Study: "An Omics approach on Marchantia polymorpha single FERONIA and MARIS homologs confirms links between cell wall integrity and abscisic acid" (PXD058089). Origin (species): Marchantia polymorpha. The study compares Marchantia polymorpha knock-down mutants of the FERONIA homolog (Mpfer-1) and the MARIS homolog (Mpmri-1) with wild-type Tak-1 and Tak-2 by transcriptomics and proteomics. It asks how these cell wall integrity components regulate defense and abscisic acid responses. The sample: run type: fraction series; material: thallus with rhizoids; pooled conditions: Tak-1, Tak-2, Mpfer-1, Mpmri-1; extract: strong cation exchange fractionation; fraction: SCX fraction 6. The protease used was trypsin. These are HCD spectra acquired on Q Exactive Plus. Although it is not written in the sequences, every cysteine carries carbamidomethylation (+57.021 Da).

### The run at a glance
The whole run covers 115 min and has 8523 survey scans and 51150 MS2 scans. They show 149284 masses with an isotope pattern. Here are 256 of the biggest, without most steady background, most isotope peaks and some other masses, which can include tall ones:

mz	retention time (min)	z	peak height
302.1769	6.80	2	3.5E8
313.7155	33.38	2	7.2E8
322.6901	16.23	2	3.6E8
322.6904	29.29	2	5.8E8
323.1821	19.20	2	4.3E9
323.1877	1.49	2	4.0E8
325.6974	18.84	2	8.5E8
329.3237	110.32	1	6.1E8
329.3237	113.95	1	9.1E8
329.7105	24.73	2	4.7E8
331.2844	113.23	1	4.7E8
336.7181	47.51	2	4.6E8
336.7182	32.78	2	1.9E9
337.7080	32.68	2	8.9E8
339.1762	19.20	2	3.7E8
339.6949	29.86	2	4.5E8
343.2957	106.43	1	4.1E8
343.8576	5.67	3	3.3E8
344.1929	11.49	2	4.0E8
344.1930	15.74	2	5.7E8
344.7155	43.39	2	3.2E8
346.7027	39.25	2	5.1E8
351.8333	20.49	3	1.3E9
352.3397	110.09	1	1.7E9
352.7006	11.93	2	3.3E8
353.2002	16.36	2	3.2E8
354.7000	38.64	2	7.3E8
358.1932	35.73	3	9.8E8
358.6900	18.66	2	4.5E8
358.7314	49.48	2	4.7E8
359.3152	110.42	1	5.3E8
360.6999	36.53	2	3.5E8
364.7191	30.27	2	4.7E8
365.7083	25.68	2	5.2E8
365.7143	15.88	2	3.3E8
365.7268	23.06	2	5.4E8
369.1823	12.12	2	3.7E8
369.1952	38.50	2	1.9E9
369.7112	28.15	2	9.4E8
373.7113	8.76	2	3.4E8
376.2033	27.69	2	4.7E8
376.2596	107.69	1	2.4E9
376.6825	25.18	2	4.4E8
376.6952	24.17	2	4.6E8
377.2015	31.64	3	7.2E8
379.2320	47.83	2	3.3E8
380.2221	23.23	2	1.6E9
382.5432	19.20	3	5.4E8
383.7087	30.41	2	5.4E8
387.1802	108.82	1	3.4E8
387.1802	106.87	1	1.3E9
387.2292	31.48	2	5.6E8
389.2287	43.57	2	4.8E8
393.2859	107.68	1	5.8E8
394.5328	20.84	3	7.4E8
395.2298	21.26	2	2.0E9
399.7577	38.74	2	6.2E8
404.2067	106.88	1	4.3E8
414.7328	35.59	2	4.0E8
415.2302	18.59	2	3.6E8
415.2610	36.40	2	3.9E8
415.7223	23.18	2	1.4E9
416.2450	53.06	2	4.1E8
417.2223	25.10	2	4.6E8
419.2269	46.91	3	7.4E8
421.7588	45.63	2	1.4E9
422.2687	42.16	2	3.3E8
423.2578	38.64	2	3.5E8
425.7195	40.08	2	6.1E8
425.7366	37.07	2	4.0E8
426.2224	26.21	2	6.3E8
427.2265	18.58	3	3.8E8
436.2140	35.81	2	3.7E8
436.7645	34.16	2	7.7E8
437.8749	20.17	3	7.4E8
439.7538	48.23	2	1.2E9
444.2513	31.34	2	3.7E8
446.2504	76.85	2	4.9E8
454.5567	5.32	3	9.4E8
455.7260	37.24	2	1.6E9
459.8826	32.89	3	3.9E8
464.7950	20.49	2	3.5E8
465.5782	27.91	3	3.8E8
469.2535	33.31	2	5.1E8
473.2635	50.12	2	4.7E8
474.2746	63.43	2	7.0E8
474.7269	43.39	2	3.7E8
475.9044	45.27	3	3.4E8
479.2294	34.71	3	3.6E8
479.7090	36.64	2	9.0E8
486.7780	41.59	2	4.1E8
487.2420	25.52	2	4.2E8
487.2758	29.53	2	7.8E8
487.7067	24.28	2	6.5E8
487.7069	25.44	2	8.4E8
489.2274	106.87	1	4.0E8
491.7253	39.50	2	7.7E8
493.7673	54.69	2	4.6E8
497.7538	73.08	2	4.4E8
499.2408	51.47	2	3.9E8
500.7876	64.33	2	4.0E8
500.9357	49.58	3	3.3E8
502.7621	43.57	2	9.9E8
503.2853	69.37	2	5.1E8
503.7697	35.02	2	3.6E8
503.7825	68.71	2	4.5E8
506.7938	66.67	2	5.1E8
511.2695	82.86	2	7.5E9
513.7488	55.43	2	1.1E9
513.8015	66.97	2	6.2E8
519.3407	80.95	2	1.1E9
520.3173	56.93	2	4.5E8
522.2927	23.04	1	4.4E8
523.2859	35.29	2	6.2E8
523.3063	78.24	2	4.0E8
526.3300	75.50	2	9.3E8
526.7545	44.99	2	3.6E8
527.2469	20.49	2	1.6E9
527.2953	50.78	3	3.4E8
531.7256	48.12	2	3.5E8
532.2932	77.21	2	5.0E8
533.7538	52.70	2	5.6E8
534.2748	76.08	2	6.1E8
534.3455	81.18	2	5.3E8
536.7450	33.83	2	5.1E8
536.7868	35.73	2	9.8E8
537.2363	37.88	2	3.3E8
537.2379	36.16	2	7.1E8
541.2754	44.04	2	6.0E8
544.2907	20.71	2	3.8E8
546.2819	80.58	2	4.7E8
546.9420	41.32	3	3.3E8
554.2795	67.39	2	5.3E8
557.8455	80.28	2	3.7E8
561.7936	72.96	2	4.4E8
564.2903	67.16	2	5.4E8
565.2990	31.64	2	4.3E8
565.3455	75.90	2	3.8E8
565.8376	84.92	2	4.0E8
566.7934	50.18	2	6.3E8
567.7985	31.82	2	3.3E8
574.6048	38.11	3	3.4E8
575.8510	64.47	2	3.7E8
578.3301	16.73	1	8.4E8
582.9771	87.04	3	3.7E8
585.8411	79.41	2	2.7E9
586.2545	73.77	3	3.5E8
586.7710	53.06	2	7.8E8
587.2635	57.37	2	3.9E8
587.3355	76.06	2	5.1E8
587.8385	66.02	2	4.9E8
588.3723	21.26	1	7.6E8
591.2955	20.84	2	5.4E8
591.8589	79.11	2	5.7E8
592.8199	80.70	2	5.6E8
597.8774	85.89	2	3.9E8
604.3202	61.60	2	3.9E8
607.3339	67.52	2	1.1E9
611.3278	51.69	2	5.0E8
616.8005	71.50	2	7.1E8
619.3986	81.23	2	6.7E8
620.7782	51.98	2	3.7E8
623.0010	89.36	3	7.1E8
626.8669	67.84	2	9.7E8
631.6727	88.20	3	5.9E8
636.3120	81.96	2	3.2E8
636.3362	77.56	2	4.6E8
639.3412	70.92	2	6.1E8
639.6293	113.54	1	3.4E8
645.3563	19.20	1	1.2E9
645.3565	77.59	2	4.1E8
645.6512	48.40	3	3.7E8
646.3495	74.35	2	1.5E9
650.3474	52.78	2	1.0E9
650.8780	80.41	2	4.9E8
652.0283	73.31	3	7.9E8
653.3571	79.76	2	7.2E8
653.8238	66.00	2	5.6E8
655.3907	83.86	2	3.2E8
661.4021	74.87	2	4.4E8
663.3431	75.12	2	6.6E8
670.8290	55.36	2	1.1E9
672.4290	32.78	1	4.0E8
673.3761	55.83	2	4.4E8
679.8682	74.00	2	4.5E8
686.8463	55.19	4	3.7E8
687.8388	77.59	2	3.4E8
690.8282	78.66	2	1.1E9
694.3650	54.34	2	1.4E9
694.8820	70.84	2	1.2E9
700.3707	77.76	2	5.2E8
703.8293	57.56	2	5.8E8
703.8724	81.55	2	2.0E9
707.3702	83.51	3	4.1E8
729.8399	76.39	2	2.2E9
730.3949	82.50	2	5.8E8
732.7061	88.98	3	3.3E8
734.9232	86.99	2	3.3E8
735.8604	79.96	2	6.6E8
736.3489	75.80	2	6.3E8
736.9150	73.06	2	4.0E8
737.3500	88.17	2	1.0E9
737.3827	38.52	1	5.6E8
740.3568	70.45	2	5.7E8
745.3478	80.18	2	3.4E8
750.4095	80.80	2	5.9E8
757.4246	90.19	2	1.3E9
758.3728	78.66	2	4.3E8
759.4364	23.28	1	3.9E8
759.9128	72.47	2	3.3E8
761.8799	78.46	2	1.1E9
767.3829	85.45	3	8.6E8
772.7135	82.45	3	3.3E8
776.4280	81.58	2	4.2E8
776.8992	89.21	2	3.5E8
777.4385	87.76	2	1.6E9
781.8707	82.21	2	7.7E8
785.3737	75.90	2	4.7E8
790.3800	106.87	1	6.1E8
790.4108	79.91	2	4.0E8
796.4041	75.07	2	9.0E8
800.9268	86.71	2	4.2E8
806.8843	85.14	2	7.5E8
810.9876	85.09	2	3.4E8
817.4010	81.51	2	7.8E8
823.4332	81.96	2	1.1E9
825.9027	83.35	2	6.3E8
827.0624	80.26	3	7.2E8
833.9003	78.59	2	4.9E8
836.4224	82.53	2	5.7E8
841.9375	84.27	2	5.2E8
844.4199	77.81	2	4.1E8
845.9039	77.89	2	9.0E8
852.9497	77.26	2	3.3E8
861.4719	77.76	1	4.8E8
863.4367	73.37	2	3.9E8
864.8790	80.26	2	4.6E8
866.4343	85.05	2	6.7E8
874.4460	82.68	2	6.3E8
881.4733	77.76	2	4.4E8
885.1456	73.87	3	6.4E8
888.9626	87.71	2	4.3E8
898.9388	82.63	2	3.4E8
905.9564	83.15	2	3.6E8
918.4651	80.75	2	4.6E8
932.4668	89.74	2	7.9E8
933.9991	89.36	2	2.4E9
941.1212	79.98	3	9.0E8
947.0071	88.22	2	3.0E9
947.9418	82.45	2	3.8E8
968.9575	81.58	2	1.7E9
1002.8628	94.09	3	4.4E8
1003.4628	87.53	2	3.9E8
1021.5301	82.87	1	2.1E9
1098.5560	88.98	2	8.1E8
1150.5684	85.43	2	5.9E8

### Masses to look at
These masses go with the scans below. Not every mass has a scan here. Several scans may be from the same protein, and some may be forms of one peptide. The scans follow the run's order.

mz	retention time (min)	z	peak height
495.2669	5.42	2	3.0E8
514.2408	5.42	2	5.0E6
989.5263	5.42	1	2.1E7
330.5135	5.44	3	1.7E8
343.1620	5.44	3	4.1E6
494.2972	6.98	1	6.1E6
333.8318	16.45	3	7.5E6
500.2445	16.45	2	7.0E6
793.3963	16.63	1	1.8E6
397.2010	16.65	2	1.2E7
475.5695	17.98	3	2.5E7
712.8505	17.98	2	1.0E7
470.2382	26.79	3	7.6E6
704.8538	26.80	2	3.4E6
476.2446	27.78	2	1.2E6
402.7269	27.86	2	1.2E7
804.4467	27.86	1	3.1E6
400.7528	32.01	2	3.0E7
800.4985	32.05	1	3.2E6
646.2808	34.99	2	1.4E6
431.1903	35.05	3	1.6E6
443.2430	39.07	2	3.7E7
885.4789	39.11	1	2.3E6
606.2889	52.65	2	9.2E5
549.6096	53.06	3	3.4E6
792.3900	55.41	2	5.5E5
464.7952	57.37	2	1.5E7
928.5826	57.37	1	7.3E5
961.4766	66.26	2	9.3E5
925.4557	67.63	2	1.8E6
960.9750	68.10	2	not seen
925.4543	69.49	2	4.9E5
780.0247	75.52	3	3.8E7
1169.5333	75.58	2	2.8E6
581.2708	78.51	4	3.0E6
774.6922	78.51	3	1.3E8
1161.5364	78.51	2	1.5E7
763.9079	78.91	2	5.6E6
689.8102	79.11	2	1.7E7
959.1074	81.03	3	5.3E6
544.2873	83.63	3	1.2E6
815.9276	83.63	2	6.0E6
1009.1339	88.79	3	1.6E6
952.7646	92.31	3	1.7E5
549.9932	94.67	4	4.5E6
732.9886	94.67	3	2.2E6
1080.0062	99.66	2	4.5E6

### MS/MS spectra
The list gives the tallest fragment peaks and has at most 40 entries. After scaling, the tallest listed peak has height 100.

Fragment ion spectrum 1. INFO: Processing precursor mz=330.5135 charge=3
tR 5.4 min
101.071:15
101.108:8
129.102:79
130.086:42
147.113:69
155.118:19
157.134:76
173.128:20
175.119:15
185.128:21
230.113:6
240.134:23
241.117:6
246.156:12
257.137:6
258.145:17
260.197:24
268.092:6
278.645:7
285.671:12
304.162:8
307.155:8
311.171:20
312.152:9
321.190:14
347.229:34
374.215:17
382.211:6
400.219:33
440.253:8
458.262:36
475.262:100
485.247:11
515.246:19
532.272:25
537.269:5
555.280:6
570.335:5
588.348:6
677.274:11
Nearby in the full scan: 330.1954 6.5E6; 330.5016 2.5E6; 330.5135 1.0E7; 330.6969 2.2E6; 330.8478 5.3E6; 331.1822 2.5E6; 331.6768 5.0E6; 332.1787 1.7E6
Leading candidate: KEAADQSLK [0.99]
Peak identities:
y1-H2O 129.102
y1 147.113
y1-NH3 130.086
y4-NH3 458.262
y3 347.229
b4 400.219
y2 260.197
b2-H2O 240.134
b3-H2O 311.171
b5 515.246
b2 258.145
imm. Q 101.071
b3-NH3 312.152
a1 101.108
b2-NH3 241.117
b4-H2O 382.211

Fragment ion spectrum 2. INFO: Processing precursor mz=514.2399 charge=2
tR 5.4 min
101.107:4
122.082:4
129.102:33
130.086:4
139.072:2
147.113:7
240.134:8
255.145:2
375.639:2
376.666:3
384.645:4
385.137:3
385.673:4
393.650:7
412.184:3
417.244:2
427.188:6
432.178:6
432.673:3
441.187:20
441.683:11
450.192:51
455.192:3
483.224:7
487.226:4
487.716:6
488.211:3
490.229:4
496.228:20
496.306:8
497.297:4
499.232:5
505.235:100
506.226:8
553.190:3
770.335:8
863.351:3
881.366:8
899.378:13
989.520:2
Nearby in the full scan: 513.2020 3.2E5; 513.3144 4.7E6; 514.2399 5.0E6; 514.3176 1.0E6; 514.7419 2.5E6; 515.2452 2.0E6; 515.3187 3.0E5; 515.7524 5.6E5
Leading candidate: KEAADQSLK and a calcium ion in place of two protons (+37.947 Da), position not fixed by the fragments [0.90]
Peak identities:
parent-H2O 2+ 505.235
y8 2+ 450.192
y1-H2O 129.102
b8 2+ 441.187
y8 899.378
y8-NH3 2+ 441.683
b2-H2O 240.134
b8 881.366
y7 770.335
y1 147.113
b8-H2O 2+ 432.178
y1-NH3 130.086
y7 2+ 385.673
b7 2+ 384.645
a1 101.107
b8-NH3 2+ 432.673
b5 553.190
y7-H2O 2+ 376.666
b8-H2O 863.351
b7-H2O 2+ 375.639

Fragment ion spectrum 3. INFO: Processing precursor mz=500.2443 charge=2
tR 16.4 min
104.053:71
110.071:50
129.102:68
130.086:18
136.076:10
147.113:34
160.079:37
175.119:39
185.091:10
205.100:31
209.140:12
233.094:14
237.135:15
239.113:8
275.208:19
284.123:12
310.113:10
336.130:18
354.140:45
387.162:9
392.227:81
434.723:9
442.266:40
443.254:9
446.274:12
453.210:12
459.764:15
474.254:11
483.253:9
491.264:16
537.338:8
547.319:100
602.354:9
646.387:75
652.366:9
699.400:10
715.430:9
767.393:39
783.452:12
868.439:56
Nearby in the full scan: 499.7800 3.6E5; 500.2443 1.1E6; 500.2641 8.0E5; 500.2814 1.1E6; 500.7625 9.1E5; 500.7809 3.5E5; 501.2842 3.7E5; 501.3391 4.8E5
Leading candidate: MTDDYVKK [0.99]
Peak identities:
imm. M 104.053
y1-H2O 129.102
y7 868.439
y6 767.393
y1 147.113
a2 205.100
y2 275.208
y1-NH3 130.086
b2 233.094
imm. Y 136.076
y7 2+ 434.723
y5 652.366
y4 537.338
Probable co-eluting peptide: DPALKPTEK (2+), giving b3 284.123, y4 474.254, y5 602.354, y6 715.430

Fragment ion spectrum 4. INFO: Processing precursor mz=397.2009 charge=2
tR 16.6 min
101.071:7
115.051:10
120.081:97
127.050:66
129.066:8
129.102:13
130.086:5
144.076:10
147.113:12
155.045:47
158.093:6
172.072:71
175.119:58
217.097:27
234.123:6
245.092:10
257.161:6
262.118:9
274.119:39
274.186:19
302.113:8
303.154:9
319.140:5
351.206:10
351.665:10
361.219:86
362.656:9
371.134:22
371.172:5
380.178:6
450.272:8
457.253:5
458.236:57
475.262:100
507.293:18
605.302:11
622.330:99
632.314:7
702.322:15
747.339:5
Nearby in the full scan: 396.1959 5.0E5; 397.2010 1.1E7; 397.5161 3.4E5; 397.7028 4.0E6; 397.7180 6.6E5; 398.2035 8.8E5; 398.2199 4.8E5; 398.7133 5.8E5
Leading candidate: GNFNSVR [0.99]
Peak identities:
y4 475.262
y5 622.330
imm. F 120.081
y3 361.219
b2 172.072
y1 175.119
y4-NH3 458.236
b2-NH3 155.045
y2 274.186
y5-NH3 605.302
a2 144.076
y5-NH3 2+ 303.154
internal NF 262.118
b3-NH3 302.113
y2-NH3 257.161
internal NF-CO 234.123
y1-NH3 158.093
y4-H2O 457.253
b3 319.140

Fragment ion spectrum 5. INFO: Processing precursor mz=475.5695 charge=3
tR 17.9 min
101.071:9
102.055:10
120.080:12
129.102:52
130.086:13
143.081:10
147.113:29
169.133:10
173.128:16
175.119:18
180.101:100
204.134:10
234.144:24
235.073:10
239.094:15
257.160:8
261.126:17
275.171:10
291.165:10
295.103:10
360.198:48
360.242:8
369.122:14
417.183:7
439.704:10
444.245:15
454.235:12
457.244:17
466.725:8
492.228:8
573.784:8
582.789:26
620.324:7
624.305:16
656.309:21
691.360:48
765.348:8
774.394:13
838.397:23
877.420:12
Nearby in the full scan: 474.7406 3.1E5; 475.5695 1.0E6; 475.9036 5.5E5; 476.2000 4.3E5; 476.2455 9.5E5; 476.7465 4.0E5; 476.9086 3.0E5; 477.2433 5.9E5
Leading candidate: IM[Oxidation]SSIEQKEESK [0.99]
Peak identities:
y1-H2O 129.102
y1 147.113
y10 2+ 582.789
y2 234.144
y11 2+ 656.309
b2 261.126
y11-CH4SO 2+ 624.305
y1-NH3 130.086
y7 877.420
parent-CH4SO 3+ 454.235
imm. E 102.055
imm. Q 101.071
y10-H2O 2+ 573.784
y4 492.228
y5 620.324
b4-H2O 417.183

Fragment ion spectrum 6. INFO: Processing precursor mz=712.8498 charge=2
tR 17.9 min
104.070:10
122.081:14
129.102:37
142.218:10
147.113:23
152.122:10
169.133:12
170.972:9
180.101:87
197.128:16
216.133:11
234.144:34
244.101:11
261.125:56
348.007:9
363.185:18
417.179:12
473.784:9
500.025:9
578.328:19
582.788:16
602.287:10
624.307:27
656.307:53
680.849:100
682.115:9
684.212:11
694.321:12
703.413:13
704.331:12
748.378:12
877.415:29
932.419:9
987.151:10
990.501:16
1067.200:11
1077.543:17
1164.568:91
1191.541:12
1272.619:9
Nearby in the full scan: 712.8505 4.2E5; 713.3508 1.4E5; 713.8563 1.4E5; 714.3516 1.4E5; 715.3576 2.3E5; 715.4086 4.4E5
The same neutral mass as scan 5, at another charge and at about the same time. The peaks in common include that scan's b2, y1, y2, y7, y10 2+ and y11 2+.
Leading candidate: IM[Oxidation]SSIEQKEESK [0.99]
Peak identities:
parent-CH4SO 2+ 680.849
y10 1164.568
b2 261.125
y11 2+ 656.307
y1-H2O 129.102
y2 234.144
y7 877.415
y11-CH4SO 2+ 624.307
y1 147.113
y3 363.185
y9 1077.543
y8 990.501
b2-CH4SO 197.128
y10 2+ 582.788
b10 1191.541
parent-NH3 2+ 704.331
b4-H2O 417.179
y6 748.378
y2-H2O 216.133

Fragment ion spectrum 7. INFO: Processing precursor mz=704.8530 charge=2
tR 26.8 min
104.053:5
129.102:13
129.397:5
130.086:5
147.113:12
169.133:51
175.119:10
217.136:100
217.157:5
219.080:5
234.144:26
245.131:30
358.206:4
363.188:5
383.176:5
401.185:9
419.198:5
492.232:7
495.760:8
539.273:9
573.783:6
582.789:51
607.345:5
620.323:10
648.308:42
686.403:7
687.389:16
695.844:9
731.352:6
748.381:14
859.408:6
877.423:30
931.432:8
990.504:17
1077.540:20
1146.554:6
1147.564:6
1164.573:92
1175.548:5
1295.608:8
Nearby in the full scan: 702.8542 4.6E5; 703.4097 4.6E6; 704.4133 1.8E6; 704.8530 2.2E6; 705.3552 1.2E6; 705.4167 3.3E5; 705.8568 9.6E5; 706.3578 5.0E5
Against scan 6, the neutral mass is about 15.99 Da lighter. Shared peaks include scan 6's y2, y3, y6, y7, y8, y9, y10 and y10 2+. Moved by the same mass, divided by the ion's charge: scan 6's b2 to 245.131, b10 to 1175.548, y11 2+ to 648.308.
Leading candidate: IMSSIEQKEESK [0.99]
Peak identities:
a2 217.136
y10 1164.573
y10 2+ 582.789
y11 2+ 648.308
b2 245.131
y7 877.423
y2 234.144
y9 1077.540
y8 990.504
y6 748.381
y1-H2O 129.102
y1 147.113
y5 620.323
y9 2+ 539.273
parent-H2O 2+ 695.844
b4-H2O 401.185
y11 1295.608
y8 2+ 495.760
y4 492.232
a10 1147.564
y10-H2O 2+ 573.783
y10-H2O 1146.554
y6-NH3 731.352
y7-H2O 859.408
imm. M 104.053
y3 363.188
y1-NH3 130.086
internal MS 219.080
b10 1175.548
b4 419.198

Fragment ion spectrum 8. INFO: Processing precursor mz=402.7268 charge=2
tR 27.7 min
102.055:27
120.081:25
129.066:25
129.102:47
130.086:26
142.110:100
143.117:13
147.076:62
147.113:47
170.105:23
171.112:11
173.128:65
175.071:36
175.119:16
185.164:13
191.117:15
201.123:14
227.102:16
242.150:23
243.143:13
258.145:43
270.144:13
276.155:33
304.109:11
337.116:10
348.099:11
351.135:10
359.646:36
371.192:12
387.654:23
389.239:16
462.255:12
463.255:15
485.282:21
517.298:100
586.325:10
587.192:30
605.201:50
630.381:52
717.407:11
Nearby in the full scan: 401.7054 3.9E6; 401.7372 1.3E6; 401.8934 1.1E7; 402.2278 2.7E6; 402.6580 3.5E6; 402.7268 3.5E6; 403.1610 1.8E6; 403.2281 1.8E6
Leading candidate: SSLGAIEK [0.99]
Peak identities:
y5 517.298
a2 147.076
y6 630.381
y1 147.113
y1-H2O 129.102
y2-H2O 258.145
b2 175.071
y2 276.155
imm. E 102.055
y1-NH3 130.086
internal LGA 242.150
y3 389.239
b3-H2O 270.144
internal GAIE 371.192
y7 717.407

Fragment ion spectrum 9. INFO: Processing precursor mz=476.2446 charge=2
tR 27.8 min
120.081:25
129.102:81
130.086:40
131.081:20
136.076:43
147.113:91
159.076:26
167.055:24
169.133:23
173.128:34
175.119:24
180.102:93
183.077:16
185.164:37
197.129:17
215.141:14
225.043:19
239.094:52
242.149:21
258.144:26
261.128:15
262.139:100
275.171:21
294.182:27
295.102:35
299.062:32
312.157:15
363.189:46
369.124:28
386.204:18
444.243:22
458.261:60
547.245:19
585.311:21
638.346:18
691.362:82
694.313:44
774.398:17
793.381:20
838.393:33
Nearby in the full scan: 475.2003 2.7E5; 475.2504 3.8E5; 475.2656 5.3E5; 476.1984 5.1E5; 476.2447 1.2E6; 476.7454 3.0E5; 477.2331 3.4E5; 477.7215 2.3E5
Relative to scan 6, this peptide measures about 473.21 Da lighter. Recurring here: that scan's b2 and y1. Shifted by that mass: scan 6's y6 to 275.171 (y2 here), y10 to 691.362 (y6 here).
Leading candidate: IM[Oxidation]SSIEQK [0.99]
Peak identities:
y1 147.113
y6 691.362
y1-H2O 129.102
y1-NH3 130.086
y7 838.393
y2-NH3 258.144
parent-CH4SO 2+ 444.243
y2 275.171
y3-H2O 386.204
y7-CH4SO 774.398
b2-CH4SO 197.129
b2 261.128

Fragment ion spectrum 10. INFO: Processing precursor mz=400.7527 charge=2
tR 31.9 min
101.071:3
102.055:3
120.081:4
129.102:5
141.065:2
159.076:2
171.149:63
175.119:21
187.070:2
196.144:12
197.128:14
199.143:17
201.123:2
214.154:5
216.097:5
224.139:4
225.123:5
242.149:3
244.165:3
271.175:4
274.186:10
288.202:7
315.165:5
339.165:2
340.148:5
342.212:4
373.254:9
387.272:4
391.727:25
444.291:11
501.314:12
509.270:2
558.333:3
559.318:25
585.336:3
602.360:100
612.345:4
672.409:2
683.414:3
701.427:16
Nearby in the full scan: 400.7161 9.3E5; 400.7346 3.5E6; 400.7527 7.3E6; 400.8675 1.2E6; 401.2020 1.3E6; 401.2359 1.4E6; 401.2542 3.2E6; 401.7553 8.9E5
Leading candidate: VVTNVIR [0.99]
Peak identities:
y5 602.360
a2 171.149
y1 175.119
b2 199.143
y6 701.427
y4 501.314
y2 288.202
internal TN 216.097
internal VTN 315.165
y6-H2O 2+ 342.212
y3 387.272
y2-NH3 271.175
y5-NH3 585.336
y6-H2O 683.414
internal VT 201.123

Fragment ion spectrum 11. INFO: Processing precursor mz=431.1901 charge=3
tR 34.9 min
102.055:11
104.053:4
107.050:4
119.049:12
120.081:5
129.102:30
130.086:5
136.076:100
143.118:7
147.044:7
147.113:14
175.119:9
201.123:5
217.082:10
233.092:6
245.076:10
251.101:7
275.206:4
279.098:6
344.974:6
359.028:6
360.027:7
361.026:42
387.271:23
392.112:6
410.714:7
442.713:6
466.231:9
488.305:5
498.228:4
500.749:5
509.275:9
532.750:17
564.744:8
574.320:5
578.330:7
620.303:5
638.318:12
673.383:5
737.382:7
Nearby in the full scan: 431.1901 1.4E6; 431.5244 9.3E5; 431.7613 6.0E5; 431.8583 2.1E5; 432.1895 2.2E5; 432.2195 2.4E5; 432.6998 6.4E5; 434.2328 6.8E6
Leading candidate: YDEM[Oxidation]VESM[Oxidation]KK [0.99]
Peak identities:
imm. Y 136.076
y1-H2O 129.102
y9-CH4SO 2+ 532.750
y1 147.113
y5 638.318
imm. E 102.055
internal ES 217.082
internal DE 245.076
y4 509.275
y9 2+ 564.744
y7-CH4SO 2+ 410.714
y6 737.382
a2 251.101
b2 279.098
internal DEM[Oxidation] 392.112
y7 2+ 442.713
y5-CH4SO 574.320
y6-CH4SO 673.383
y1-NH3 130.086
y5-H2O 620.303
y8-H2O 2+ 498.228
imm. M 104.053
y2 275.206

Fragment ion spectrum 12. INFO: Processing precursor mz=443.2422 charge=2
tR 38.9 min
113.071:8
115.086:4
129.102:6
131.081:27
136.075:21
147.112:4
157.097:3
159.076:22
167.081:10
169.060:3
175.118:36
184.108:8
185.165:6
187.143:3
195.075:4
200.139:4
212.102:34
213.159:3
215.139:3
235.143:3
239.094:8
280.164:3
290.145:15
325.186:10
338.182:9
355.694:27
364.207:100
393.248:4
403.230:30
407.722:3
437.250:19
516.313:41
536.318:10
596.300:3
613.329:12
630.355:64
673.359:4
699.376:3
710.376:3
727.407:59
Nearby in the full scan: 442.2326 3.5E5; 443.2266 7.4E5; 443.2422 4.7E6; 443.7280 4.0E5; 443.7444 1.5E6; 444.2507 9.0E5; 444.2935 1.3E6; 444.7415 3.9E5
Leading candidate: ASPNLLDR [0.99]
Peak identities:
y6 2+ 364.207
y5 630.355
y6 727.407
y4 516.313
y1 175.118
internal PN 212.102
y3 403.230
y6-NH3 2+ 355.694
a2 131.081
b2 159.076
y2 290.145
y5-NH3 613.329
internal PNL 325.186
internal PN-CO 184.108
y6-NH3 710.376
y7 2+ 407.722

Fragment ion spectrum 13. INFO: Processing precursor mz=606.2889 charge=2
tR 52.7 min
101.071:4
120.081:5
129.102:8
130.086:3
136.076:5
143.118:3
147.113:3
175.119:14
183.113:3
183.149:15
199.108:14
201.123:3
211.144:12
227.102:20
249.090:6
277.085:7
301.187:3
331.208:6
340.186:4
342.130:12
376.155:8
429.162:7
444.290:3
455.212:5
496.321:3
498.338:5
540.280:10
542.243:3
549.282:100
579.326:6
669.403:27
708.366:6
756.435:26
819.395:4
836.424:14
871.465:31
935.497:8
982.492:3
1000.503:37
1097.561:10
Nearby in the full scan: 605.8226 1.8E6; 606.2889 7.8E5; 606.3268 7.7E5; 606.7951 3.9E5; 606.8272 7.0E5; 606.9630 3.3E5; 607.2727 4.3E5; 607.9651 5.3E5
Leading candidate: M[Oxidation]EVQEGFLSR [0.99]
Peak identities:
y1 175.119
y7 836.424
b3 376.155
y8 935.497
b2 277.085
y5 579.326
y6 708.366
a2 249.090
imm. F 120.081
imm. Q 101.071
y7-NH3 819.395
Probable co-eluting peptide: LPEDSPQLGVR (2+), giving b2 211.144, y3 331.208, b3 340.186, y4 444.290, b4 455.212, b5 542.243, y6 669.403, y7 756.435, y8 871.465, y9 1000.503, y10 1097.561

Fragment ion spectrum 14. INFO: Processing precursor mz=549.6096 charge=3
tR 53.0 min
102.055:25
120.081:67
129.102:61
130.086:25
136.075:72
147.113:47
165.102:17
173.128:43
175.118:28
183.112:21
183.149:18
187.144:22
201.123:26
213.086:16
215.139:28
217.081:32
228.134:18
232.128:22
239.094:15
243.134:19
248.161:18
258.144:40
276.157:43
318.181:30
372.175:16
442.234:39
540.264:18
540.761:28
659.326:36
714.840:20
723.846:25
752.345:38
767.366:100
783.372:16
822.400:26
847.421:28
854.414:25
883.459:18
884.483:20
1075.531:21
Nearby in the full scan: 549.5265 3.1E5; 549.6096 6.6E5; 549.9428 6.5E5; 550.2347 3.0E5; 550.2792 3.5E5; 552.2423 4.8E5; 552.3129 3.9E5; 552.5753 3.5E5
Leading candidate: ISELEEVKQEADEK [0.99]
Peak identities:
y13 2+ 767.366
y1-H2O 129.102
y1 147.113
a2 173.128
y2 276.157
y2-H2O 258.144
y11 2+ 659.326
y7 847.421
b2 201.123
y12 2+ 723.846
imm. E 102.055
y1-NH3 130.086
b2-H2O 183.112
y9 1075.531
y12-H2O 2+ 714.840
internal ELE 372.175

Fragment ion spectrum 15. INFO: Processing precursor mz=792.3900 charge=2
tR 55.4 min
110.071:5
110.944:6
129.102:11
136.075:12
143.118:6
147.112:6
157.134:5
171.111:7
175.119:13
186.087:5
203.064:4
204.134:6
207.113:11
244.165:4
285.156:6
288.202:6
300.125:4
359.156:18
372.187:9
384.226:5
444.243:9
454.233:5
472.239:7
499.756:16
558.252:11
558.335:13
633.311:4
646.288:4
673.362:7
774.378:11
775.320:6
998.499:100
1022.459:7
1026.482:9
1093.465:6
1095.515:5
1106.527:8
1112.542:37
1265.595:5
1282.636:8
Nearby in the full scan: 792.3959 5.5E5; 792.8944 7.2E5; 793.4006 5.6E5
Leading candidate: SDVGLNPNNDGNVIR [0.99]
Peak identities:
y9 998.499
y10 1112.542
b4 359.156
y9 2+ 499.756
y5 558.335
y1 175.119
a5 444.243
y12 1282.636
b5 472.239
internal GL 171.111
y6 673.362
internal GL-CO 143.118
y2 288.202
internal GLN 285.156
internal VGLN 384.226
b5-H2O 454.233
y10-NH3 1095.515
y12-NH3 2+ 633.311
b2 203.064

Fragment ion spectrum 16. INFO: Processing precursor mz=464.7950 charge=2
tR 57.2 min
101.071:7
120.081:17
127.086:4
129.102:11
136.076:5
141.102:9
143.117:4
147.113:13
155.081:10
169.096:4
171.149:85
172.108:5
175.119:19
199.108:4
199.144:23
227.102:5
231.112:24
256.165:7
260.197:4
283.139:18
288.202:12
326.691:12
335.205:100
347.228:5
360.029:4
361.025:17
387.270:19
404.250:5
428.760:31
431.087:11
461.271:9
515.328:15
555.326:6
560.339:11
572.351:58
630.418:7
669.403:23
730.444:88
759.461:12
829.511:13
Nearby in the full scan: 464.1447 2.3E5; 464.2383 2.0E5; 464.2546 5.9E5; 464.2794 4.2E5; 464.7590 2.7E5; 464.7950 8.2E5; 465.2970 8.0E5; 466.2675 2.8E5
Leading candidate: VVGLVNSLK [0.99]
Peak identities:
y7 730.444
a2 171.149
b2 199.144
y8 829.511
y1 147.113
y5 560.339
y1-H2O 129.102
y4 461.271
b3 256.165
y3 347.228
y2 260.197

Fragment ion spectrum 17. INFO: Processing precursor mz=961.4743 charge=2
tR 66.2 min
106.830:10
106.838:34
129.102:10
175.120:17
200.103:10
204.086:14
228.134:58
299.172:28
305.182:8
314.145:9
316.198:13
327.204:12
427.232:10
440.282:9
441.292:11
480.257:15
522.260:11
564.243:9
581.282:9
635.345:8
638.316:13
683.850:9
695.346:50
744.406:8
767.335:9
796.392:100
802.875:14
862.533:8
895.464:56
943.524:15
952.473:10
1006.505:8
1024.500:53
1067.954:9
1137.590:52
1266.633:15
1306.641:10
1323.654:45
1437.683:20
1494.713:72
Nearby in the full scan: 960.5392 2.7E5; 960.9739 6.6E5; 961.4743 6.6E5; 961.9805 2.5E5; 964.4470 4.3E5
Leading candidate: LNAQGNGELEVTGGTGTFR as its M+1 isotope [0.99]
Peak identities:
y8 796.392
y15 1494.713
b2 228.134
y9 895.464
y10 1024.500
y11 1137.590
y7 695.346
y13 1323.654
b3 299.172
y14 1437.683
y1 175.120
y12 1266.633
y4 480.257
y16-H2O 2+ 802.875
y6 638.316
internal AQ 200.103
y13-NH3 1306.641
b4 427.232
parent-NH3 2+ 952.473
internal NAQ 314.145
b8-NH3 767.335
y10-H2O 1006.505

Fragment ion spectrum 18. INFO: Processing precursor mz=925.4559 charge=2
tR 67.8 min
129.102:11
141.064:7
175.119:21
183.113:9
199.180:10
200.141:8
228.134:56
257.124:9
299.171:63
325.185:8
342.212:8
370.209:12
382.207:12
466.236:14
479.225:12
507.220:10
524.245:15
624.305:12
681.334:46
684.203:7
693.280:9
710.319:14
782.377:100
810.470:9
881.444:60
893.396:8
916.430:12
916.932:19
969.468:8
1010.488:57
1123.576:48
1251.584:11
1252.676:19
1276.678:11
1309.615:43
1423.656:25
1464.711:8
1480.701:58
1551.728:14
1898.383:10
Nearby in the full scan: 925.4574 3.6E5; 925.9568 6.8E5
Leading candidate: LNAAGNGELEVTGGTGSFR [0.99]
Peak identities:
y8 782.377
b3 299.171
y9 881.444
y15 1480.701
y10 1010.488
b2 228.134
y11 1123.576
y7 681.334
y13 1309.615
y14 1423.656
y1 175.119
parent-NH3 2+ 916.932
b6-NH3 524.245
b8-NH3 710.319
y16 1551.728
y4 466.236
y6 624.305
b4 370.209
internal NAA 257.124
b10 969.468
a4 342.212
a2 200.141

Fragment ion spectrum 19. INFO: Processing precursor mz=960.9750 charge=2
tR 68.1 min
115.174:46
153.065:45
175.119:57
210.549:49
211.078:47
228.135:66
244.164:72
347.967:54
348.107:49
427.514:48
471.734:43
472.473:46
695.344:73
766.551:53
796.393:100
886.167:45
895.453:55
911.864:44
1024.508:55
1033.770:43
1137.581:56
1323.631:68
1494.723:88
Leading candidate: LNAQGNGELEVTGGTGTFR [0.99]
Peak identities:
y8 796.393
y15 1494.723
y7 695.344
y13 1323.631
b2 228.135
y1 175.119
y11 1137.581
y10 1024.508
y9 895.453

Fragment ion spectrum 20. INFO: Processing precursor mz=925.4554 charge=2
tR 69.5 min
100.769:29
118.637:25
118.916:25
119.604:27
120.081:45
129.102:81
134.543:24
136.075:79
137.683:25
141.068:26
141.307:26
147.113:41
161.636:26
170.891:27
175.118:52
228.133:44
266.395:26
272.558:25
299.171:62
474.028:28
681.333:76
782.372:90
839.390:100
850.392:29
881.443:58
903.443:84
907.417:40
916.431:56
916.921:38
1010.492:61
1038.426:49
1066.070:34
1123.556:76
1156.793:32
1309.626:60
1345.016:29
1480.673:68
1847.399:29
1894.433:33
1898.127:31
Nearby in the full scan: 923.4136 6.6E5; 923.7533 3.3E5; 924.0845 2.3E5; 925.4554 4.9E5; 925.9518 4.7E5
The same precursor as scan 18, but 2 min later. Recurring here: that scan's y1, y7, y8, y9, y10, y11, y13 and y15.
Leading candidate: LNAAGNGELEVTGGTGSFR [0.99]
Peak identities:
y8 782.372
y7 681.333
y11 1123.556
y15 1480.673
b3 299.171
y10 1010.492
y13 1309.626
y9 881.443
parent-H2O 2+ 916.431
y1 175.118
imm. F 120.081
b2 228.133
parent-NH3 2+ 916.921

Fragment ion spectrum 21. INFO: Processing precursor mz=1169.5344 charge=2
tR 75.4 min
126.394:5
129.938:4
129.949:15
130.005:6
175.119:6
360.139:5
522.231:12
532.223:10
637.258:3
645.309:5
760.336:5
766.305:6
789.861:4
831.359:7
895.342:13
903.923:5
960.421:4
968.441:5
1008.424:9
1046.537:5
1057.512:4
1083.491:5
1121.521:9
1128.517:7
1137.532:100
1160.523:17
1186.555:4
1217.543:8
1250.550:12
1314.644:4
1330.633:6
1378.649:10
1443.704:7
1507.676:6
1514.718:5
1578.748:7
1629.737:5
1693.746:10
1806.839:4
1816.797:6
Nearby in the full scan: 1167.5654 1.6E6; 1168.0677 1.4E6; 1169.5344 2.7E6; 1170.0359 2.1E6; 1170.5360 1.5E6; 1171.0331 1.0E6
Leading candidate: ATTEEIDAEKELIEEDAM[Oxidation]ER [0.99]
Peak identities:
parent-CH4SO 2+ 1137.532
parent-H2O 2+ 1160.523
y7 895.342
y10 1250.550
y4 522.231
y14 1693.746
y11 1378.649
b5 532.223
y8 1008.424
y9 1121.521
b11 1217.543
b13 1443.704
y13 1578.748
b8 831.359
b12 1330.633
y6 766.305
y12 1507.676
y1 175.119
y16 2+ 968.441
b6 645.309
y15 2+ 903.923
internal TEE 360.139
y18 2+ 1083.491
b7 760.336
y13-CH4SO 1514.718
y9-CH4SO 1057.512
y10-CH4SO 1186.555
y11-CH4SO 1314.644
y13 2+ 789.861
y15 1806.839
b9 960.421
y5 637.258

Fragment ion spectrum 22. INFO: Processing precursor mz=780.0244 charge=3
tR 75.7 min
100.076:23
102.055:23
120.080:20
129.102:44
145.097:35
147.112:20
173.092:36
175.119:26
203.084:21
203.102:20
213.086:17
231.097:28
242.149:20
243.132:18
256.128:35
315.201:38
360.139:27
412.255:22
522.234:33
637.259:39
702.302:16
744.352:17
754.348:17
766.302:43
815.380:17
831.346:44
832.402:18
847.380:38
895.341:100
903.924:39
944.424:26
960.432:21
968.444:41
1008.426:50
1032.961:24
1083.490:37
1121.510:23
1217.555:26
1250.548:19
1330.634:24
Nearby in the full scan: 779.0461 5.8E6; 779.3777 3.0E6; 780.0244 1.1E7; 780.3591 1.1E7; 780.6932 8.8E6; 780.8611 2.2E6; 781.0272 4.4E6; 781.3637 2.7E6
The same neutral mass as scan 21, in a different charge state and at about the same time. Recurring here: that scan's y6, y7, y8, y9, y10, y15 2+, y16 2+ and y18 2+.
Leading candidate: ATTEEIDAEKELIEEDAM[Oxidation]ER [0.99]
Peak identities:
y7 895.341
y8 1008.426
y7-CH4SO 831.346
y6 766.302
y16 2+ 968.444
y5 637.259
y15 2+ 903.924
y14 2+ 847.380
y18 2+ 1083.490
b2 173.092
b3-H2O 256.128
a2 145.097
y4 522.234
internal TE 231.097
internal TEE 360.139
y1 175.119
b11 1217.555
y8-CH4SO 944.424
b12 1330.634
y17 2+ 1032.961
y9 1121.510
imm. E 102.055
internal TT 203.102
y10 1250.548
internal EI 243.132
y14-CH4SO 2+ 815.380
internal TE-H2O 213.086
y12 2+ 754.348
y6-CH4SO 702.302

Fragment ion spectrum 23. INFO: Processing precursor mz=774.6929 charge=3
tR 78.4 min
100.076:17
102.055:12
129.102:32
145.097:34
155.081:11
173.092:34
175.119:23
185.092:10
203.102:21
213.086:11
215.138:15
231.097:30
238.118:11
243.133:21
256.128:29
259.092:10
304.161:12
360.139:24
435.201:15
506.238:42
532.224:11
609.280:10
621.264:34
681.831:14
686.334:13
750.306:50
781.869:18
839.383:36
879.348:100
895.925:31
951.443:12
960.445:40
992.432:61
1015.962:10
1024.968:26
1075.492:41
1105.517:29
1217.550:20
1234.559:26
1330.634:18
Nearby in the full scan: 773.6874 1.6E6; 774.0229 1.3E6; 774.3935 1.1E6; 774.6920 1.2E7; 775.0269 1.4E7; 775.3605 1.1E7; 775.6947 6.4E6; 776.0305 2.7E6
Against scan 22, the neutral mass is about 15.99 Da lighter. Recurring here: that scan's b2, b11, b12 and y1. Moved by the same mass: scan 22's y4 to 506.238, y5 to 621.264, y6 to 750.306, y7 to 879.348, y8 to 992.432.
Leading candidate: ATTEEIDAEKELIEEDAMER [0.99]
Peak identities:
y7 879.348
y8 992.432
y6 750.306
y4 506.238
y18 2+ 1075.492
y16 2+ 960.445
y14 2+ 839.383
a2 145.097
b2 173.092
y5 621.264
y15 2+ 895.925
internal TE 231.097
b3-H2O 256.128
y9 1105.517
y10 1234.559
y17 2+ 1024.968
internal TEE 360.139
y1 175.119
internal TT 203.102
internal EI 243.133
b11 1217.550
y13 2+ 781.869
b12 1330.634
y3 435.201
internal EI-CO 215.138
y11 2+ 681.831
imm. E 102.055
y16-H2O 2+ 951.443
y2 304.161
b5 532.224
internal TE-H2O 213.086
b2-H2O 155.081
internal TT-H2O 185.092
internal EE 259.092
b11 2+ 609.280
y17-H2O 2+ 1015.962

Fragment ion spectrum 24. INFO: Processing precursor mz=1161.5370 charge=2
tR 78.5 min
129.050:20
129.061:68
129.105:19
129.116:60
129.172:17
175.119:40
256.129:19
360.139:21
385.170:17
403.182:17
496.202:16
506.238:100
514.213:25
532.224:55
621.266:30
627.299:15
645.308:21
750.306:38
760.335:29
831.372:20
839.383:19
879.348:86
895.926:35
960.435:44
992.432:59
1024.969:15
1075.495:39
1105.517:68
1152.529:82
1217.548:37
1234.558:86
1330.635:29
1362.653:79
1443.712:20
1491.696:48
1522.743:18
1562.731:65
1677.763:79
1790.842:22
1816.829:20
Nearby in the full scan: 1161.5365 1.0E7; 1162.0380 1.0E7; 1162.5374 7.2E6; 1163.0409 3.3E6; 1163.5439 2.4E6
Same neutral mass as scan 23, at another charge and at about the same time. Recurring here: that scan's y7, y8, y9, y10, y14 2+, y15 2+, y17 2+ and y18 2+.
Leading candidate: ATTEEIDAEKELIEEDAMER [0.99]
Peak identities:
y4 506.238
y7 879.348
y10 1234.558
parent-H2O 2+ 1152.529
y11 1362.653
y14 1677.763
y9 1105.517
y13 1562.731
y8 992.432
b5 532.224
y12 1491.696
y1 175.119
y18 2+ 1075.495
y6 750.306
b11 1217.548
y15 2+ 895.926
y5 621.266
b7 760.335
b12 1330.635
b5-H2O 514.213
y15 1790.842
internal TEE 360.139
b6 645.308
b16 1816.829
b13 1443.712
b8 831.372
y14 2+ 839.383
b3-H2O 256.129
b4 403.182
b4-H2O 385.170
b6-H2O 627.299
y17 2+ 1024.969

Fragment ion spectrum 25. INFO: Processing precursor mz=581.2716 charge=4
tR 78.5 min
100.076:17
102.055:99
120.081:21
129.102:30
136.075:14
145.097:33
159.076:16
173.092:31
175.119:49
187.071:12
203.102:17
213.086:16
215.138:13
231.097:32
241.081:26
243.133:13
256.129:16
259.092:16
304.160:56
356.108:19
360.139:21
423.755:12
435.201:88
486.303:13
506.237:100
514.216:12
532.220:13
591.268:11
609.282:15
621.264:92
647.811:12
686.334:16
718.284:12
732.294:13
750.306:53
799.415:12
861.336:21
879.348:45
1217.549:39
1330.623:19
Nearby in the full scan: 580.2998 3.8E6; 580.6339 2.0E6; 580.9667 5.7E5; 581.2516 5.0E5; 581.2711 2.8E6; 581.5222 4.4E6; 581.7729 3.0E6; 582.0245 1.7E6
Same neutral mass as scan 23, at another charge and at about the same time. Shared peaks include that scan's b12, y1, y2, y3, y4, y5, y6 and y7.
Leading candidate: ATTEEIDAEKELIEEDAMER [0.99]
Peak identities:
y4 506.237
imm. E 102.055
y5 621.264
y3 435.201
y2 304.160
y6 750.306
y1 175.119
y7 879.348
b11 1217.549
a2 145.097
internal TE 231.097
b2 173.092
internal EE-H2O 241.081
y7-H2O 861.336
internal TEE 360.139
b12 1330.623
internal TT 203.102
b3-H2O 256.129
internal EE 259.092
internal DA-CO 159.076
internal TE-H2O 213.086
b11 2+ 609.282
y6-H2O 732.294
internal EI-CO 215.138
internal EI 243.133
b5 532.220
internal DA 187.071
b5-H2O 514.216

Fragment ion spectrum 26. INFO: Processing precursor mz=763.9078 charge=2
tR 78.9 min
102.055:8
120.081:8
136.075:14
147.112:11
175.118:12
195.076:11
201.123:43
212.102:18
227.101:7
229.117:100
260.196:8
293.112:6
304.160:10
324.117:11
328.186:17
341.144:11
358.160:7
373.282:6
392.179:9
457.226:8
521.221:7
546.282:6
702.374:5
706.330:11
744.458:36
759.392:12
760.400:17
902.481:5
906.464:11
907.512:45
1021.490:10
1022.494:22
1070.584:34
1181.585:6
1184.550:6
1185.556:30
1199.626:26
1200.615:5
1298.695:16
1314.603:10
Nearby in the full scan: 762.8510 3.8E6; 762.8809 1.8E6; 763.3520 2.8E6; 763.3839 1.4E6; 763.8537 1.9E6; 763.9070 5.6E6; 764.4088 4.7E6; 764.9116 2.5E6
Leading candidate: VEVEYYGTNVILK [0.99]
Peak identities:
b2 229.117
a2 201.123
y7 744.458
y9 1070.584
y10 1199.626
b3 328.186
y11 1298.695
imm. Y 136.075
y1 147.112
internal VEY 392.179
imm. E 102.055
y2 260.196
b4 457.226
internal EVE 358.160
internal EVEY 521.221
y3 373.282
internal EY 293.112
Probable co-eluting peptide: NPEYDFGGVLEER (2+), giving y1 175.118, b2 212.102, y2 304.160, b3 341.144, y4 546.282, y6 702.374, y7 759.392, y8 906.464, y9 1021.490, y10 1184.550

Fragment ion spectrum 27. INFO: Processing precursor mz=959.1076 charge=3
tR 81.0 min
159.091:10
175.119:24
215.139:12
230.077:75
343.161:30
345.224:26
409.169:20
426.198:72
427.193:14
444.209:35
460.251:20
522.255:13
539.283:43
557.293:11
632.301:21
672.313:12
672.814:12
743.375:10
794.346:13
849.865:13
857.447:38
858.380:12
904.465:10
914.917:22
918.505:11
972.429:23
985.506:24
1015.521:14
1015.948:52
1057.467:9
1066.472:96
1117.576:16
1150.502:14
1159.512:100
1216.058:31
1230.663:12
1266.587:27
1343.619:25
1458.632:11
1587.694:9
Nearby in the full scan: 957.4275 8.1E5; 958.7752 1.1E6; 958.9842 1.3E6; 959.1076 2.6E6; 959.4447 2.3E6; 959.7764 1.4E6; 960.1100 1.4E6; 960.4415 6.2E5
Leading candidate: DNLTLWTSDLQEDGGEDQPKGDDAVR as its M+1 isotope [0.99]
Peak identities:
y21 2+ 1159.512
y20 2+ 1066.472
b2 230.077
b4-H2O 426.198
y19 2+ 1015.948
b5-H2O 539.283
y8 857.447
b4 444.209
y22 2+ 1216.058
b3 343.161
y23 2+ 1266.587
y3 345.224
y13 1343.619
y1 175.119
y9 985.506
y18 2+ 972.429
y17 2+ 914.917
y6 632.301
y4 460.251
y16-NH3 2+ 849.865
y15 2+ 794.346
y16 2+ 858.380
y13 2+ iso1 672.814
y13 2+ 672.313
internal LT 215.139
y14 1458.632
b5 557.293
imm. W 159.091
b6 743.375
y20-H2O 2+ 1057.467
y15 1587.694

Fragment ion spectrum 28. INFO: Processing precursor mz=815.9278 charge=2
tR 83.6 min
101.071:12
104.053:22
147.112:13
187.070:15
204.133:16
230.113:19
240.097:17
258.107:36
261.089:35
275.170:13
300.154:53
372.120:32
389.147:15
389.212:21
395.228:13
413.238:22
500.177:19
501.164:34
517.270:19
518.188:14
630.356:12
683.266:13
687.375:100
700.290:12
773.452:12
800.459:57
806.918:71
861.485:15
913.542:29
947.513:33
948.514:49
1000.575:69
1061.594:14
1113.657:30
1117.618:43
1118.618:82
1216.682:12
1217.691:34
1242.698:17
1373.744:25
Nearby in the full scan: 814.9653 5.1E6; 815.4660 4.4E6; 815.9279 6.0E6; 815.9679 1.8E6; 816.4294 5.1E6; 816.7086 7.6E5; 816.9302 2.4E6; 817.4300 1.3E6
Leading candidate: QEMELSLIGLQNAGK [0.99]
Peak identities:
y7 687.375
parent-H2O 2+ 806.918
y10 1000.575
y8 800.459
b2 258.107
internal EM 261.089
b4-NH3 501.164
b3-NH3 372.120
y11 1113.657
y9 913.542
y13 1373.744
imm. M 104.053
y4 389.212
a2 230.113
b4-H2O 500.177
y5 517.270
b2-H2O 240.097
y12 1242.698
y2 204.133
b3 389.147
b4 518.188
y1 147.112
y3 275.170
y6 630.356
b6-H2O 700.290
a1 101.071
Probable co-eluting peptide: EGLLVGISSGAATAAAIK (2+), giving b2 187.070, b3 300.154, b4 413.238, y9 773.452, y11 947.513, y13 1117.618, y14 1216.682

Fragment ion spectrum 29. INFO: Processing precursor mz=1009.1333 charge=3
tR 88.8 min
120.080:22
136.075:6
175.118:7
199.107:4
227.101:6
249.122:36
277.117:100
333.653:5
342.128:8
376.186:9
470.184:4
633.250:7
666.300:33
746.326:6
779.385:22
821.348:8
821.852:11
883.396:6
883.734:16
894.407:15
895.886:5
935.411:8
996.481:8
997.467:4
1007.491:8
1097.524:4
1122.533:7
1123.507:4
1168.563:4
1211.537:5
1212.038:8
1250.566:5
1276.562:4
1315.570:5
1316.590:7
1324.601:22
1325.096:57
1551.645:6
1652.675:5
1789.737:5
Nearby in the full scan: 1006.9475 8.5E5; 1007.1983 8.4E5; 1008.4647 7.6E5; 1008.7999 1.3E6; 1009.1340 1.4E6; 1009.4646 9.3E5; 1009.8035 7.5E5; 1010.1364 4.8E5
Leading candidate: FEVPEDQYILHTGEDQDIDLPFSCR as its M+2 isotope [0.85] / none of these [0.15]
Peak identities:
b2 277.117
y22 2+ iso1 1325.096
a2 249.122
y5 666.300
y6 779.385
y22 2+ 1324.601
imm. F 120.080
y22 3+ iso1 883.734
y7 894.407
b3 376.186
internal PED 342.128
y8 1007.491
y20 2+ iso1 1212.038
y1 175.118
y9 1122.533
internal PEDQY 633.250
imm. Y 136.075
y13 1551.645
y22 3+ 883.396
internal PE 227.101
y20 2+ 1211.537
y10 1250.566
y22-H2O 2+ 1315.570
y5 2+ 333.653
internal PE-CO 199.107
internal PEDQ 470.184

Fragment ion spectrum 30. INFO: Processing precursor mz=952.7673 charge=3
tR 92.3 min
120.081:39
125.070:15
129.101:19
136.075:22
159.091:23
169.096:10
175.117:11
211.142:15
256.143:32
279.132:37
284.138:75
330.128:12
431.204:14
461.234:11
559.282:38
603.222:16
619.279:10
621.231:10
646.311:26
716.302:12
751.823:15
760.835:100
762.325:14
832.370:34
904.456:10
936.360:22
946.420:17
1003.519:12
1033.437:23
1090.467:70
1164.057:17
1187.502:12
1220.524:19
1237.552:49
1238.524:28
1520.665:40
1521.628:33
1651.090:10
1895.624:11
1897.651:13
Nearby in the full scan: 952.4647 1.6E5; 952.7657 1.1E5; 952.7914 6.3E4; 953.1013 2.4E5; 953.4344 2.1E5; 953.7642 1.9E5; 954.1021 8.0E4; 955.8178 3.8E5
Leading candidate: SSTDTELSDLSSIPWFGSNGESPASER [0.90]
Peak identities:
y14 2+ 760.835
internal PW 284.138
y11 1090.467
y12 1237.552
y14 1520.665
imm. F 120.081
y5 559.282
y8 832.370
internal PW-CO 256.143
y6 646.311
imm. W 159.091
y10 1033.437
b9 936.360
y12-NH3 1220.524
y9 946.420
b6-H2O 603.222
y14-H2O 2+ 751.823
internal IP 211.142
internal PWF 431.204
b7-H2O 716.302
y1 175.117
b6 621.231
internal PA 169.096
y12 2+ 619.279

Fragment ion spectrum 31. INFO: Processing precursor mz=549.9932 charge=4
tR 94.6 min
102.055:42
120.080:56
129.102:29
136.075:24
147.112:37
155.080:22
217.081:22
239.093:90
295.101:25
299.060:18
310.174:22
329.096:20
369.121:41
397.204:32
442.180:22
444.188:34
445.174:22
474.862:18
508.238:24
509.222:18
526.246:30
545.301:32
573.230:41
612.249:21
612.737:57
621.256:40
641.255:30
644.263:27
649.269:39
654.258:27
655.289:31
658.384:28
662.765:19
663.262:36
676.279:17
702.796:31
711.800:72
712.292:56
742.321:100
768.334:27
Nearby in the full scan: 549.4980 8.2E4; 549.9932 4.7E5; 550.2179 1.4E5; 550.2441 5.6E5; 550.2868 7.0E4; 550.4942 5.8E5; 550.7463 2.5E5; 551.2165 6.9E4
Leading candidate: QAFDEAIAELDTLSEESYK and a calcium ion in place of two protons (+37.947 Da), position not fixed by the fragments [0.90]
Peak identities:
y6 742.321
y12 2+ 711.800
imm. F 120.080
imm. E 102.055
b5-H2O 573.230
y1 147.112
b4-H2O 444.188
y3 397.204
y5 655.289
y12-H2O 2+ 702.796
y4 526.246
y1-H2O 129.102
y13 2+ 768.334
b6-H2O 644.263
imm. Y 136.075
y4-H2O 508.238
b4-NH3 445.174
y2 310.174
internal SE 217.081
y4-NH3 509.222
y11 2+ 676.279

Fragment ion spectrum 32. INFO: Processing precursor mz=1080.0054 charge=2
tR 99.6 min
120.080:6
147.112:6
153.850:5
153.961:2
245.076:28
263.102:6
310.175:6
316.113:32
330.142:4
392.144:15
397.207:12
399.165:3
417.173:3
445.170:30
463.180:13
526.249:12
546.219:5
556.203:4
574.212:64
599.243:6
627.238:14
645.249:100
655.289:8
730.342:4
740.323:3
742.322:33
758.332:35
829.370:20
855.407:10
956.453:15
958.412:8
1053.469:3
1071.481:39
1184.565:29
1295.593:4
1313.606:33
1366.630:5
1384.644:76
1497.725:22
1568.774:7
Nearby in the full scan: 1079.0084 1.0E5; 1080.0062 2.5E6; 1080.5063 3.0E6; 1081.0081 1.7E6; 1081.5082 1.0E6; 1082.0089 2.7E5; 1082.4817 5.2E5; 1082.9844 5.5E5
Relative to scan 31, the neutral mass is about 37.95 Da lighter. Recurring here: scan 31's y1, y2, y3, y4, y5 and y6.
Leading candidate: QAFDEAIAELDTLSEESYK [0.99]
Peak identities:
b6-NH3 645.249
y12 1384.644
b5-NH3 574.212
y9 1071.481
b7-NH3 758.332
y6 742.322
y11 1313.606
internal DEA 316.113
b4-NH3 445.170
y10 1184.565
internal DE 245.076
y13 1497.725
b8-NH3 829.370
y8 956.453
internal FDE 392.144
internal AFDE 463.180
y4 526.249
y3 397.207
y7 855.407
b9-NH3 958.412
y5 655.289
y14 1568.774
imm. F 120.080
internal FD 263.102
y1 147.112
y2 310.175
y12-H2O 1366.630
y11-H2O 1295.593
b3-NH3 330.142
y9-H2O 1053.469

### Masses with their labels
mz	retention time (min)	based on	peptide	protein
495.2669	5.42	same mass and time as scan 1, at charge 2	KEAADQSLK	14-3-3 domain-containing protein (A0AAF6BZG6)
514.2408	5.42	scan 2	KEAADQSLK with a calcium ion in place of two protons (+37.947 Da); the site is not settled	14-3-3 domain-containing protein (A0AAF6BZG6)
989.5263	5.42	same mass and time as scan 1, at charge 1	KEAADQSLK	14-3-3 domain-containing protein (A0AAF6BZG6)
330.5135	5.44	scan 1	KEAADQSLK	14-3-3 domain-containing protein (A0AAF6BZG6)
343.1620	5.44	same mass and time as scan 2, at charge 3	KEAADQSLK with a calcium ion in place of two protons (+37.947 Da) (unlocalised)	14-3-3 domain-containing protein (A0AAF6BZG6)
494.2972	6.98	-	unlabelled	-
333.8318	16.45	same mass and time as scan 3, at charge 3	MTDDYVKK	Ribosome-recycling factor, chloroplastic (A0AAF6BI55)
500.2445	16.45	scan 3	MTDDYVKK	Ribosome-recycling factor, chloroplastic (A0AAF6BI55)
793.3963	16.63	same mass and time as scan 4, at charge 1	GNFNSVR	Ribosome-recycling factor, chloroplastic (A0AAF6BI55)
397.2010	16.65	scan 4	GNFNSVR	Ribosome-recycling factor, chloroplastic (A0AAF6BI55)
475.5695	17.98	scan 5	IM[Oxidation]SSIEQKEESK	14-3-3 domain-containing protein (A0AAF6BZG6)
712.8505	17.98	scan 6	IM[Oxidation]SSIEQKEESK	14-3-3 domain-containing protein (A0AAF6BZG6)
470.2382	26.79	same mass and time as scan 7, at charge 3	IMSSIEQKEESK	14-3-3 domain-containing protein (A0AAF6BZG6)
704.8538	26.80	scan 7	IMSSIEQKEESK	14-3-3 domain-containing protein (A0AAF6BZG6)
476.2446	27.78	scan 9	IM[Oxidation]SSIEQK	14-3-3 domain-containing protein (A0AAF6BZG6)
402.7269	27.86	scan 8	SSLGAIEK	Ribosome-recycling factor, chloroplastic (A0AAF6BI55)
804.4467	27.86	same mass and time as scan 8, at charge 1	SSLGAIEK	Ribosome-recycling factor, chloroplastic (A0AAF6BI55)
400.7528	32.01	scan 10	VVTNVIR	Dirigent protein (A0A176VGW5)
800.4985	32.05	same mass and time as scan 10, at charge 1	VVTNVIR	Dirigent protein (A0A176VGW5)
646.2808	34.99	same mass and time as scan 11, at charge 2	YDEM[Oxidation]VESM[Oxidation]KK	14-3-3 domain-containing protein (A0AAF6BZG6)
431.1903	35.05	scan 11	YDEM[Oxidation]VESM[Oxidation]KK	14-3-3 domain-containing protein (A0AAF6BZG6)
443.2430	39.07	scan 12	ASPNLLDR	Ribosome-recycling factor, chloroplastic (A0AAF6BI55)
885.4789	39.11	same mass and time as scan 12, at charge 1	ASPNLLDR	Ribosome-recycling factor, chloroplastic (A0AAF6BI55)
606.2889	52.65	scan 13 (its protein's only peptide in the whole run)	M[Oxidation]EVQEGFLSR	ycf4 (rests on one peptide)
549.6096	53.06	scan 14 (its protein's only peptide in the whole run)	ISELEEVKQEADEK	Uncharacterized protein (A0A176VVB9) (rests on one peptide)
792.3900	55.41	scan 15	SDVGLNPNNDGNVIR	Ribosome-recycling factor, chloroplastic (A0AAF6BI55)
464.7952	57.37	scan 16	VVGLVNSLK	Dirigent protein (A0A176VGW5)
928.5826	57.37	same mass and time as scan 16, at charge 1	VVGLVNSLK	Dirigent protein (A0A176VGW5)
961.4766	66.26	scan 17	LNAQGNGELEVTGGTGTFR as its M+1 isotope	a variant or close relative of Dirigent protein (A0A176VGW5)
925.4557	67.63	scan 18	LNAAGNGELEVTGGTGSFR	Dirigent protein (A0A176VGW5)
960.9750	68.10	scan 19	LNAQGNGELEVTGGTGTFR	a variant or close relative of Dirigent protein (A0A176VGW5)
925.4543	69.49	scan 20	LNAAGNGELEVTGGTGSFR	Dirigent protein (A0A176VGW5)
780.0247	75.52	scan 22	ATTEEIDAEKELIEEDAM[Oxidation]ER	Ribosome-recycling factor, chloroplastic (A0AAF6BI55)
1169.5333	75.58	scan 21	ATTEEIDAEKELIEEDAM[Oxidation]ER	Ribosome-recycling factor, chloroplastic (A0AAF6BI55)
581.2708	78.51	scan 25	ATTEEIDAEKELIEEDAMER	Ribosome-recycling factor, chloroplastic (A0AAF6BI55)
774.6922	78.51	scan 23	ATTEEIDAEKELIEEDAMER	Ribosome-recycling factor, chloroplastic (A0AAF6BI55)
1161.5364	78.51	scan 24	ATTEEIDAEKELIEEDAMER	Ribosome-recycling factor, chloroplastic (A0AAF6BI55)
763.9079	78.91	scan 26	VEVEYYGTNVILK	Ribosome-recycling factor, chloroplastic (A0AAF6BI55)
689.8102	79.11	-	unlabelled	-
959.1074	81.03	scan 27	DNLTLWTSDLQEDGGEDQPKGDDAVR as its M+1 isotope	14-3-3 domain-containing protein (A0AAF6BZG6)
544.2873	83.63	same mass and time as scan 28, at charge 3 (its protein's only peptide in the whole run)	QEMELSLIGLQNAGK	Uncharacterized protein (A0A176WH58) (rests on one peptide)
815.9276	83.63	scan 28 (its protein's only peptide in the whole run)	QEMELSLIGLQNAGK	Uncharacterized protein (A0A176WH58) (rests on one peptide)
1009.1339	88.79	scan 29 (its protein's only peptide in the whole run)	FEVPEDQYILHTGEDQDIDLPFSCR as its M+2 isotope	Ferredoxin (A0A176VXL2) (rests on one peptide)
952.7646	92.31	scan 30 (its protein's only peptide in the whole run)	SSTDTELSDLSSIPWFGSNGESPASER	Small ribosomal subunit protein uS15c (A0AAF6ATH0) (rests on one peptide)
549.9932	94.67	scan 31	QAFDEAIAELDTLSEESYK, carrying a calcium ion in place of two protons (+37.947 Da) at an undetermined site	14-3-3 domain-containing protein (A0AAF6BZG6)
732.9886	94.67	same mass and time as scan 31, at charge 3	QAFDEAIAELDTLSEESYK, carrying a calcium ion in place of two protons (+37.947 Da) at an undetermined site	14-3-3 domain-containing protein (A0AAF6BZG6)
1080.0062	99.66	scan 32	QAFDEAIAELDTLSEESYK	14-3-3 domain-containing protein (A0AAF6BZG6)

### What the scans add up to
- Scans 1, 2, 5, 6, 7, 9, 11, 27, 31 and 32: 6 peptides of 14-3-3 domain-containing protein (Mp_7g14230, A0AAF6BZG6). These scans cover residues 23-32, 65-76, 145-153, 200-218 and 229-254 of its 264 residues.
- Scans 3, 4, 8, 12, 15, 21, 22, 23, 24, 25 and 26: 7 peptides of Ribosome-recycling factor, chloroplastic (Mp_5g14000, A0AAF6BI55). These scans cover residues 97-116, 126-132, 136-156, 177-184, 189-203 and 267-274 of its 289 residues.
- Scans 10, 16, 17, 18, 19 and 20: 4 peptides of Dirigent protein (AXG93_960s1160, A0A176VGW5) or of its close relatives.